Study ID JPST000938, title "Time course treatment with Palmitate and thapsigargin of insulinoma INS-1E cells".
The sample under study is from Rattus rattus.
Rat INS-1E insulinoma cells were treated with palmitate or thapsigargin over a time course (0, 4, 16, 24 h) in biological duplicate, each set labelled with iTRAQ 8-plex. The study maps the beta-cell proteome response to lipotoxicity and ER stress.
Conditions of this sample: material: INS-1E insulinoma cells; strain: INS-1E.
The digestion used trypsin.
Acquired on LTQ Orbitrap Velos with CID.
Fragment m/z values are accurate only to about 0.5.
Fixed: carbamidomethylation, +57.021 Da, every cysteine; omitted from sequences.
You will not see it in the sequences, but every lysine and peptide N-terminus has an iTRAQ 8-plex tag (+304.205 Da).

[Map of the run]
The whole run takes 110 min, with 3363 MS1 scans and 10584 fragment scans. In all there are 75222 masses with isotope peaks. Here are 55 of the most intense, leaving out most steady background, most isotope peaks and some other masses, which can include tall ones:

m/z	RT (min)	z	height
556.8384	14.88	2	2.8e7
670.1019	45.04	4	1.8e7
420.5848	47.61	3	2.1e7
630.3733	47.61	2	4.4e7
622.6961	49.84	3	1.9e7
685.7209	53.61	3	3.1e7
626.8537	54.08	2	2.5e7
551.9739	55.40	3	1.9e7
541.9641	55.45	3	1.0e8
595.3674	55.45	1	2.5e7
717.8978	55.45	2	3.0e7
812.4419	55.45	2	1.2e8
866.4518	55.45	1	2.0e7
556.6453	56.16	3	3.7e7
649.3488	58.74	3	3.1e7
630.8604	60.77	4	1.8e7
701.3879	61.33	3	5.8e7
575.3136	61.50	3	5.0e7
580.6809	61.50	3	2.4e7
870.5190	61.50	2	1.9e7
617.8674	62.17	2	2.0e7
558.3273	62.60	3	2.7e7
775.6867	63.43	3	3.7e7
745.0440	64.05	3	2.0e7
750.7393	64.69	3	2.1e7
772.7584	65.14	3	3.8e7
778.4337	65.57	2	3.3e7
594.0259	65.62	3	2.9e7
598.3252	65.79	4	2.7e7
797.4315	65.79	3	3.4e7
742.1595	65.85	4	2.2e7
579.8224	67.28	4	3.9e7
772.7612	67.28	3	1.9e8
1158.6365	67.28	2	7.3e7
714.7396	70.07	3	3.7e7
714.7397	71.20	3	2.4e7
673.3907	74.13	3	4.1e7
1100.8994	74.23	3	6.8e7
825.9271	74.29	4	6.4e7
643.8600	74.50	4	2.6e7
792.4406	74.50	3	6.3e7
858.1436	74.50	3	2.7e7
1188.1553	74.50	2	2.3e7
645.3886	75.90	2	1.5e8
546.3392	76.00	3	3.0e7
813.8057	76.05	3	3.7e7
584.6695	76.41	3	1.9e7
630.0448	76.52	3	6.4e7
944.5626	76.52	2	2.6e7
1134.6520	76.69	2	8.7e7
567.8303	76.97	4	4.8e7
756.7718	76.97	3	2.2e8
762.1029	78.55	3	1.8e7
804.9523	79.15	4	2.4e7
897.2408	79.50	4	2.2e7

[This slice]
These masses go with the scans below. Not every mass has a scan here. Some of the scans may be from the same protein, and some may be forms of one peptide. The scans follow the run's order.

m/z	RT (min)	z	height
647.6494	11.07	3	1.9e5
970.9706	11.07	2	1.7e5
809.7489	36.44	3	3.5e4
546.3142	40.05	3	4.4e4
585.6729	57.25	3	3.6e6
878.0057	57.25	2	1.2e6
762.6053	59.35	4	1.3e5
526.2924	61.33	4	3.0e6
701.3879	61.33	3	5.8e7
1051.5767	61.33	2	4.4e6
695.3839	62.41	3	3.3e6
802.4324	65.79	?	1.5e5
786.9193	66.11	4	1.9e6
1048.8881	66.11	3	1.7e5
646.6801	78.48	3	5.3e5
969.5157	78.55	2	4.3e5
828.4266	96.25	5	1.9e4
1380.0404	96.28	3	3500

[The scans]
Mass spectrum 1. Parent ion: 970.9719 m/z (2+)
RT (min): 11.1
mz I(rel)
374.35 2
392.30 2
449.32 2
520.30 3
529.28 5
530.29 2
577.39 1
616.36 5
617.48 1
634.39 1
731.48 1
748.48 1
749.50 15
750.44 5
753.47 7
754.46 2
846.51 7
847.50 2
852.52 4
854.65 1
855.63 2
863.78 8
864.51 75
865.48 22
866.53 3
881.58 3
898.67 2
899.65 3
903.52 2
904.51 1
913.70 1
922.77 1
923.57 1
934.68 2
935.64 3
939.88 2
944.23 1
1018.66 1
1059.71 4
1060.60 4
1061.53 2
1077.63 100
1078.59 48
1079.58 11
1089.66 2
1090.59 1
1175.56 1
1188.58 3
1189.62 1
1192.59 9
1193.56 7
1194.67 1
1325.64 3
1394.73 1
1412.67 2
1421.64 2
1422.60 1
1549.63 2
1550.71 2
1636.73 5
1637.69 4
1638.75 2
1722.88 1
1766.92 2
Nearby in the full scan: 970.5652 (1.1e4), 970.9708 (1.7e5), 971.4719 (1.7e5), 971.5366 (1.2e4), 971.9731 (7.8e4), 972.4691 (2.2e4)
Leading candidate: SGAGGDDPGAVHSPQER
Reliability: 99%
Other candidates: none
Explained peaks: b1 (392.30), b3 (520.30), y4 (529.28), y4 isotope (530.29), b6 (749.50), b6 isotope (750.44), y6 (753.47), y6 isotope (754.46), b7-H2O (846.51), b7-H2O isotope (847.50), y7 (852.52), b7 (864.51), b7 isotope (865.48), y10-H2O (1059.71), y10 (1077.63), y10 isotope (1078.59), b11 (1188.58), b11 isotope (1189.62), y11 (1192.59), y11 isotope (1193.56), b12 (1325.64), b13-H2O (1394.73), b13 (1412.67), y14 (1421.64), y14 isotope (1422.60)

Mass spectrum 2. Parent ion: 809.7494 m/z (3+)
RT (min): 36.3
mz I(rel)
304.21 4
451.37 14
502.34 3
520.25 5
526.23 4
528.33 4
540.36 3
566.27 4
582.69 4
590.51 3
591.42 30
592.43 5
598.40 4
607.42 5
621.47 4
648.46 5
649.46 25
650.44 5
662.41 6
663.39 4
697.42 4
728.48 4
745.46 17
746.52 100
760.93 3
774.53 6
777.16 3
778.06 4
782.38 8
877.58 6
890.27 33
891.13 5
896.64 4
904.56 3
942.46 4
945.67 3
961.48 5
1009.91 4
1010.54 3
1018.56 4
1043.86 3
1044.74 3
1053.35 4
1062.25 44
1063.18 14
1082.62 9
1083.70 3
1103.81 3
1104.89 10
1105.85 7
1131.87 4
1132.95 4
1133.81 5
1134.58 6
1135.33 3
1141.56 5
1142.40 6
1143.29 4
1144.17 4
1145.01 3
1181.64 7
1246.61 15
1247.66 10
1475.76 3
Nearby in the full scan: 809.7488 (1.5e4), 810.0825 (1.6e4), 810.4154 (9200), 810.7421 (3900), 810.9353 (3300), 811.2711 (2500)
Leading candidate: SQEPSAGGLDVGECEKR
Reliability: 99%
Other candidates: none
Explained peaks: y2++ (304.21), b2-H2O (502.34), b2 (520.25), y2-NH3 (590.51), y7++ (591.42), y2 (607.42), a3 (621.47), b3 (649.46), b3 isotope (650.44), b4-H2O (728.48), b4 (746.52), y14++ (890.27), y4 (896.64), b6 (904.56), b7 (961.48), y6 (1082.62), y6 isotope (1083.70), y7 (1181.64), b10 (1246.61), b10 isotope (1247.66)

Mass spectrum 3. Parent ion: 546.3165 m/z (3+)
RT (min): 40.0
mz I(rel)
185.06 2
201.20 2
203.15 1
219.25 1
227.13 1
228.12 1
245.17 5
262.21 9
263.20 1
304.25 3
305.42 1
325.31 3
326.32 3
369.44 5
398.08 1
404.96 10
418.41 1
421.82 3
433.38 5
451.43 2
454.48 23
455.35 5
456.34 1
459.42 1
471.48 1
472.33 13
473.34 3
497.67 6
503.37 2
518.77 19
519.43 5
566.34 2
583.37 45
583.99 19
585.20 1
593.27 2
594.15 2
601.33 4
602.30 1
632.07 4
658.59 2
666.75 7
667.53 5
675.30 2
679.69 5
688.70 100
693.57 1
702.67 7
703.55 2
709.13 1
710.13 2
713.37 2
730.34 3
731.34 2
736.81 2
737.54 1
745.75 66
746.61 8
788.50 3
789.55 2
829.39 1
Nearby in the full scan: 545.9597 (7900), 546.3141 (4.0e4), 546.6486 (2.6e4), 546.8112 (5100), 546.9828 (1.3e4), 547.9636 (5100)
Leading candidate: KAVEEPLNE
Reliability: 99%
Other candidates: none
Explained peaks: y2-NH3 (245.17), y2 (262.21), b1++ (369.44), b2++ (404.96), b3++ (454.48), y4 (472.33), y4 isotope (473.34), b4++ (518.77), b5++ (583.37), y5 (601.33), y5 isotope (602.30), b6++ (632.07), b7++ (688.70), y6 (730.34), y6 isotope (731.34), b8++ (745.75)

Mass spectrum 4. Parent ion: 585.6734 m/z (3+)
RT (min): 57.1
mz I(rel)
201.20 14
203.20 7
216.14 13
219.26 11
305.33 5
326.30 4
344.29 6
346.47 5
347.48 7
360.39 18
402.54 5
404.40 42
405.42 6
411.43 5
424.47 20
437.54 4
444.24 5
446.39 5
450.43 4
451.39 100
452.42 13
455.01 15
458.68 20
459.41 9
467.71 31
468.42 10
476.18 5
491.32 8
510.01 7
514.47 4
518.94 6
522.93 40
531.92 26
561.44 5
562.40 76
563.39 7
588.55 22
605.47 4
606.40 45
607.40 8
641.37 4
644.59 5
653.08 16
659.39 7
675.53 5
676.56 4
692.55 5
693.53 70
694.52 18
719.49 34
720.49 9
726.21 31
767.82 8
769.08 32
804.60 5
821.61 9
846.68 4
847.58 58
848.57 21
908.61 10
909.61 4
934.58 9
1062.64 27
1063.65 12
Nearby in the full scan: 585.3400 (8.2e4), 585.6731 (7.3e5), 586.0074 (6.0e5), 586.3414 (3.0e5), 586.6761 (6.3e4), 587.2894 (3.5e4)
Leading candidate: VSDIQSQLEK
Reliability: 99%
Other candidates: none
Explained peaks: y3++ (347.48), b4++ (360.39), b1 (404.40), b1 isotope (405.42), y4++ (411.43), b5++ (424.47), y1 (451.39), y1 isotope (452.42), y5++ (455.01), b6++ (467.71), b2 (491.32), y6++ (518.94), b7-H2O++ (522.93), b7++ (531.92), y2-H2O (562.40), b8++ (588.55), b3 (606.40), b3 isotope (607.40), b9++ (653.08), y3-H2O (675.53), y3 (693.53), y3 isotope (694.52), b4 (719.49), b4 isotope (720.49), y4-NH3 (804.60), y4 (821.61), b5 (847.58), b5 isotope (848.57), y5 (908.61), y5 isotope (909.61), b6 (934.58), b7 (1062.64), b7 isotope (1063.65)

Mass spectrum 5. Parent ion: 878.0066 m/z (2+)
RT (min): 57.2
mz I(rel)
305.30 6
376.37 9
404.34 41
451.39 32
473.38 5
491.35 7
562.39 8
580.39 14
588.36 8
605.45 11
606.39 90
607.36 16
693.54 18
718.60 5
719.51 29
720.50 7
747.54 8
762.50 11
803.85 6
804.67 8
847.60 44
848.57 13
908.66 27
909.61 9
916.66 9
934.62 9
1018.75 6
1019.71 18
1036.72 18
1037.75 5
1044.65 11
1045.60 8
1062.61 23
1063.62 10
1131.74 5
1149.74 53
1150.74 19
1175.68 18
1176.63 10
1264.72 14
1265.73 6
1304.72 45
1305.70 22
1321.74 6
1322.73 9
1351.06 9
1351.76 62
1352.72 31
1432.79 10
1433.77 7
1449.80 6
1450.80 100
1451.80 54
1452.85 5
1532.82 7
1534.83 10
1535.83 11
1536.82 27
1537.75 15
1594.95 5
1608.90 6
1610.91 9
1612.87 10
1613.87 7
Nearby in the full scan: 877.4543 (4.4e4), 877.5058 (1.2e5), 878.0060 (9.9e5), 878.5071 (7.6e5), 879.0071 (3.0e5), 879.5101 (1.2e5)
The same neutral mass as scan 4, at another charge and at about the same time. Shared peaks include that scan's b3, b4, b5, b6, b7, y1, y3 and y5.
Leading candidate: VSDIQSQLEK
Reliability: 99%
Other candidates: none
Explained peaks: a1 (376.37), b1 (404.34), y1 (451.39), b2-H2O (473.38), b2 (491.35), y2-H2O (562.39), y2 (580.39), b3-H2O (588.36), b3 (606.39), b3 isotope (607.36), y3 (693.54), b4 (719.51), b4 isotope (720.50), b5 (847.60), b5 isotope (848.57), y5 (908.66), y5 isotope (909.61), b6 (934.62), y6-H2O (1018.75), y6-NH3 (1019.71), y6 (1036.72), y6 isotope (1037.75), b7-H2O (1044.65), b7 (1062.61), b7 isotope (1063.62), y7-H2O (1131.74), y7 (1149.74), y7 isotope (1150.74), b8 (1175.68), b8 isotope (1176.63), y8 (1264.72), y8 isotope (1265.73), b9 (1304.72), b9 isotope (1305.70), y9 (1351.76), y9 isotope (1352.72)

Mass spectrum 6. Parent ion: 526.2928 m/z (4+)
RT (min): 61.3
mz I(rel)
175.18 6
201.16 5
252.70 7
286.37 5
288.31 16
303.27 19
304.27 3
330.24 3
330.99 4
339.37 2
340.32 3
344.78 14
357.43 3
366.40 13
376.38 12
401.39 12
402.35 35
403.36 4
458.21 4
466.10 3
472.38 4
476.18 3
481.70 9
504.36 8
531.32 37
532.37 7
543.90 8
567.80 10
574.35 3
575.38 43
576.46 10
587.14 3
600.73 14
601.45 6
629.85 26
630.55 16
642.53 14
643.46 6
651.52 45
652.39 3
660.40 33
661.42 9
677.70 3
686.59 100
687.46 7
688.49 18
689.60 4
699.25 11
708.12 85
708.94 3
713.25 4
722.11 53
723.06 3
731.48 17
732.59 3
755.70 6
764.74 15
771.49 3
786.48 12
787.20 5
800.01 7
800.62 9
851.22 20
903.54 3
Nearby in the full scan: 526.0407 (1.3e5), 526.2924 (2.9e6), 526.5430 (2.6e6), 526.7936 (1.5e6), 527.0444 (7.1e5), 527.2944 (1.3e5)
Leading candidate: AQALLERDGLAEEVQR
Reliability: 99%
Other candidates: none
Explained peaks: y1 (175.18), b3++ (288.31), y2 (303.27), b4++ (344.78), y6++ (366.40), b1 (376.38), y3 (402.35), y3 isotope (403.36), b2 (504.36), y4 (531.32), y4 isotope (532.37), b7++ (543.90), b3 (575.38), b3 isotope (576.46), b8++ (601.45), b9++ (629.85), y11-H2O++ or y5-H2O (642.53), y11++ (651.52), y5 (660.40), y5 isotope (661.42), b10++ (686.59), b4 (688.49), b4 isotope (689.60), y12++ (708.12), b11++ (722.11), y6 (731.48), y6 isotope (732.59), y13++ (764.74), b12++ (786.48), y14++ (800.01), b13++ (851.22)

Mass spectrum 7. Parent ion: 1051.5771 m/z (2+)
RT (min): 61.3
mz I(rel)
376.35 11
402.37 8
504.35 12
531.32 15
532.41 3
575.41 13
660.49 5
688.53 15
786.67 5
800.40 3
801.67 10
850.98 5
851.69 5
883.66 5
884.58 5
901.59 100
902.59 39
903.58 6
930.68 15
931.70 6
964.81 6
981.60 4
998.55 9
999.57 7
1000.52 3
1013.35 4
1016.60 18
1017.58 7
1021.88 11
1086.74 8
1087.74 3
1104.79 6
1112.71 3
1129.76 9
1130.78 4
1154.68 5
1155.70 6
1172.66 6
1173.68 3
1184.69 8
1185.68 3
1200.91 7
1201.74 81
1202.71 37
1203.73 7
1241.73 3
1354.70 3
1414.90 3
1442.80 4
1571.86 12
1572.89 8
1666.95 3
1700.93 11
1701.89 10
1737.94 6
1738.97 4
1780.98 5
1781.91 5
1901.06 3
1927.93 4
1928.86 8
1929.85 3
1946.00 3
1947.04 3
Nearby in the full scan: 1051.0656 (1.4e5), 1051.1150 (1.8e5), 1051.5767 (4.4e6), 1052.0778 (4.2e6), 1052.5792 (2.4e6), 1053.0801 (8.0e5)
Same neutral mass as scan 6, at another charge and at about the same time. The peaks in common include scan 6's b1, b2, b3, b4, y3 and y4.
Leading candidate: AQALLERDGLAEEVQR
Reliability: 99%
Other candidates: none
Explained peaks: b1 (376.35), y3 (402.37), b2 (504.35), y4 (531.32), y4 isotope (532.41), b3 (575.41), b4 (688.53), b5 (801.67), y8-H2O (883.66), y8-NH3 (884.58), y8 (901.59), y8 isotope (902.59), b6 (930.68), b6 isotope (931.70), y9-H2O (998.55), y9 (1016.60), y9 isotope (1017.58), b7 (1086.74), b7 isotope (1087.74), y10-H2O (1154.68), y10-NH3 (1155.70), y10 (1172.66), y10 isotope (1173.68), b8-NH3 (1184.69), b8-NH3 isotope (1185.68), b8 (1201.74), b8 isotope (1202.71), b9-NH3 (1241.73), b11 (1442.80), b12 (1571.86), b12 isotope (1572.89), b13 (1700.93), b13 isotope (1701.89)

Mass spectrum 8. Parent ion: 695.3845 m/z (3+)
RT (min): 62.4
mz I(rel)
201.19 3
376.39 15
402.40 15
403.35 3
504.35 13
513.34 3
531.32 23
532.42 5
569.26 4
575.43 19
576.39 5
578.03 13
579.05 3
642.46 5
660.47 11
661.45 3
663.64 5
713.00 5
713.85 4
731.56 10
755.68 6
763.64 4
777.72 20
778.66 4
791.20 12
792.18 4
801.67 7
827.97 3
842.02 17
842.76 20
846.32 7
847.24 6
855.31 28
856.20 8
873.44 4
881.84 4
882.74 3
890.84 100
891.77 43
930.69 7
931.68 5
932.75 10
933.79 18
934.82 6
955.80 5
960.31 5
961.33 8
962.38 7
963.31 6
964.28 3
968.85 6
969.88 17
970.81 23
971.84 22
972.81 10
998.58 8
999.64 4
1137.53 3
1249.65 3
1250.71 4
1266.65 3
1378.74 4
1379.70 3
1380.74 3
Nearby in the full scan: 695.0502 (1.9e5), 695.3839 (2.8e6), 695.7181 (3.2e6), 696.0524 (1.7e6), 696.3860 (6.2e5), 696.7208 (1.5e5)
Relative to scan 7, this peptide measures about 18.01 Da lighter. Shared peaks include that scan's b1, b3, b5, b6, y3 and y4. Moved by the same mass: scan 7's y9 to 998.58.
Leading candidate: AQALLERD(-h2o)GLAEEVQR
Reliability: 85%
Other candidates: none of these - 15%
Explained peaks: b1 (376.39), y3 (402.40), y3 isotope (403.35), b2 or y13+++ (504.35), y4-H2O (513.34), y4 (531.32), y4 isotope (532.42), b3 (575.43), b3 isotope (576.39), y10++ (578.03), y5 (660.47), y5 isotope (661.45), b11++ (713.00), y6 (731.56), y13++ (755.68), b12++ (777.72), y14++ (791.20), b5 (801.67), b13++ (842.02), y15++ (855.31), b6 (930.69), b6 isotope (931.68), b15++ (955.80), y9 (998.58), y9 isotope (999.64)

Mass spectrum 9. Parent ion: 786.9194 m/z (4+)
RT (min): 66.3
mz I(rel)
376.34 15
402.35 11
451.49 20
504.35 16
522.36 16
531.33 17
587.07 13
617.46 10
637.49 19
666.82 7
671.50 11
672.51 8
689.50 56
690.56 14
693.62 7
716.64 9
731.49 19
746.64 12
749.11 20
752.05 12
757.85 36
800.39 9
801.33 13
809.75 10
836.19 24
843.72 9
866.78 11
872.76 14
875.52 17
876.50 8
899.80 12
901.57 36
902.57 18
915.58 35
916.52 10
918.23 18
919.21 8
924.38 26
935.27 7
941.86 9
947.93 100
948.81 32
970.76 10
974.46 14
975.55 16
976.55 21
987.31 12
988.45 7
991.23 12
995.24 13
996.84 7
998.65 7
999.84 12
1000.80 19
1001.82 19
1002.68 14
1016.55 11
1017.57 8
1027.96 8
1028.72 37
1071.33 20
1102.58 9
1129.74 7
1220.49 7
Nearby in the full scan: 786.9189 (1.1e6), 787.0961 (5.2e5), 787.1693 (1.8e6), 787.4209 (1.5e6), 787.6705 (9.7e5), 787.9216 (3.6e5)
Compared with scan 6, the neutral mass is about 1042.51 Da heavier. Shared peaks include that scan's b1, b2, y3, y4 and y6. Moved by the same mass, divided by the ion's charge: that scan's b3++ to 809.75 (b13++ here).
Leading candidate: AQLEEASSARAQALLERDGLAEEVQR
Reliability: 99%
Other candidates: none
Explained peaks: b1 (376.34), y3 (402.35), y8++ (451.49), b2 (504.35), y4 (531.33), y10++ (587.07), b3 (617.46), y6 (731.49), b4 (746.64), y21+++ (757.85), b13++ (809.75), b5 (875.52), b5 isotope (876.50), y16++ (899.80), y8 (901.57), y8 isotope (902.57), b23+++ (915.58), b16++ (987.31), y9-H2O (998.65), y9 (1016.55), y9 isotope (1017.57), b8-H2O (1102.58)

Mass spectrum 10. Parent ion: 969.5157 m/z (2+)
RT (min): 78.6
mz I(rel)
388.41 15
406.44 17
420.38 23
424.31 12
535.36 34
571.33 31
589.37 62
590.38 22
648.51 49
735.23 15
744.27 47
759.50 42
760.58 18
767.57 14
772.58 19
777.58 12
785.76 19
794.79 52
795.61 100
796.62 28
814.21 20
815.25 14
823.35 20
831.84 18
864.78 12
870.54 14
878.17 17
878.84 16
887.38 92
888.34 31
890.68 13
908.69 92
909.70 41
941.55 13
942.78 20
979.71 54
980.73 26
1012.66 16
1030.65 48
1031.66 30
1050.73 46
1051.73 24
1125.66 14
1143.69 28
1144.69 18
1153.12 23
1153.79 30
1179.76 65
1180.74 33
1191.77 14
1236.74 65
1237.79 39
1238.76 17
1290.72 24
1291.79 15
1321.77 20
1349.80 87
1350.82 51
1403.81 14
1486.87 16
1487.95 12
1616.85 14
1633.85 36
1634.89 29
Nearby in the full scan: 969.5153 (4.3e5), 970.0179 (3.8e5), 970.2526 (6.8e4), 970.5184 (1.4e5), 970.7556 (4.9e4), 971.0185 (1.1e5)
Leading candidate: TELFIAAEGIHTGQF
Reliability: 99%
Other candidates: none
Explained peaks: b1 (406.44), b2 (535.36), y5-H2O (571.33), y5 (589.37), y5 isotope (590.38), b3 (648.51), b11++ (744.27), y7 (759.50), y7 isotope (760.58), a4 (767.57), b4-H2O (777.58), b12++ (794.79), b4 (795.61), b4 isotope (796.62), y8-H2O (870.54), b14++ (887.38), b5-H2O (890.68), b5 (908.69), b5 isotope (909.70), y9-H2O (941.55), b6 (979.71), b6 isotope (980.73), y10-H2O (1012.66), y10 (1030.65), y10 isotope (1031.66), b7 (1050.73), b7 isotope (1051.73), y11-H2O (1125.66), y11 (1143.69), y11 isotope (1144.69), b8 (1179.76), b8 isotope (1180.74), b9 (1236.74), b9 isotope (1237.79), y12 (1290.72), y12 isotope (1291.79), b10 (1349.80), b10 isotope (1350.82), y13 (1403.81), b11 (1486.87), b11 isotope (1487.95)

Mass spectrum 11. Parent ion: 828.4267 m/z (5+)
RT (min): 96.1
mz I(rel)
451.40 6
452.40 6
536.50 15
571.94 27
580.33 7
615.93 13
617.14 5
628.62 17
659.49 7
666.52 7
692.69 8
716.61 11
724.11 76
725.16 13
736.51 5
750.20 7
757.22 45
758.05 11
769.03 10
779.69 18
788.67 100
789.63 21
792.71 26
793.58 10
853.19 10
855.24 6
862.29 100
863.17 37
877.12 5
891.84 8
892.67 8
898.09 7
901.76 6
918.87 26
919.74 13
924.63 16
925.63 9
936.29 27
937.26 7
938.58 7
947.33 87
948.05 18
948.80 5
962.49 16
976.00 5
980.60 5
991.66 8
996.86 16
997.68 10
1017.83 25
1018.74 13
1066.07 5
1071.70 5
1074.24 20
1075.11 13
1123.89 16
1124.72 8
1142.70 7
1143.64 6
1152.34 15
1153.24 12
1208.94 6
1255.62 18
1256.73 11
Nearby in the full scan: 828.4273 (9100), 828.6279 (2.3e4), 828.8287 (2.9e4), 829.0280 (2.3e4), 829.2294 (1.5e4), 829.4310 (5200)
Leading candidate: FQSSAVM(ox)ALQEASEAYLVGLFEDTNLCAIHAK
Reliability: 99%
Other candidates: none
Explained peaks: y1 (451.40), b1 (452.40), b2 (580.33), y8++ (615.93), y3 (659.49), y9++ (666.52), y10++ (724.11), b4-H2O (736.51), y17+++ or b11++ (757.22), y11++ (788.67), y12++ (862.29), b6 (924.63), b6 isotope (925.63), y14++ (947.33), b7 (1071.70), b17++ (1074.24), b18++ (1123.89), b8 (1142.70), b8 isotope (1143.64), b19++ (1152.34), b9 (1255.62), b9 isotope (1256.73)

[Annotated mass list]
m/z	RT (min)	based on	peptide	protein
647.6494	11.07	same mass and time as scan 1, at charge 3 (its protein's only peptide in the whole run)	SGAGGDDPGAVHSPQER	Heatr6 (rests on one peptide)
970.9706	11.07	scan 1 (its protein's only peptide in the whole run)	SGAGGDDPGAVHSPQER	Heatr6 (rests on one peptide)
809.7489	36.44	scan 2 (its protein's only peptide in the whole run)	SQEPSAGGLDVGECEKR	Ciz1 (rests on one peptide)
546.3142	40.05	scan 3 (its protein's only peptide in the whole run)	KAVEEPLNE	Cd47 (rests on one peptide)
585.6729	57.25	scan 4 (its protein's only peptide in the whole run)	VSDIQSQLEK	Ddx18 (rests on one peptide)
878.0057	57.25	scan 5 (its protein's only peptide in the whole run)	VSDIQSQLEK	Ddx18 (rests on one peptide)
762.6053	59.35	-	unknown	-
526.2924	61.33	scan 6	AQALLERDGLAEEVQR	Ina
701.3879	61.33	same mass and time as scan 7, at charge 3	AQALLERDGLAEEVQR	Ina
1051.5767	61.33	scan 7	AQALLERDGLAEEVQR	Ina
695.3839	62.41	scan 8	AQALLERD(-h2o)GLAEEVQR	Ina
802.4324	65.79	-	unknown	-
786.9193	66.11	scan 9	AQLEEASSARAQALLERDGLAEEVQR	Ina
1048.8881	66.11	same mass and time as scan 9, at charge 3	AQLEEASSARAQALLERDGLAEEVQR	Ina
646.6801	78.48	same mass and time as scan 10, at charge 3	TELFIAAEGIHTGQF	Rpl8
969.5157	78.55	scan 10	TELFIAAEGIHTGQF	Rpl8
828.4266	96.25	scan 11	FQSSAVM(ox)ALQEASEAYLVGLFEDTNLCAIHAK	H3c13
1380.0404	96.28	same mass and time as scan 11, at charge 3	FQSSAVM(ox)ALQEASEAYLVGLFEDTNLCAIHAK	H3c13

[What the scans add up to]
- Scans 6, 7, 8 and 9: 2 peptides of Alpha-internexin (Ina, P23565, Rattus norvegicus). These scans cover residues 152-177 of its 505 residues.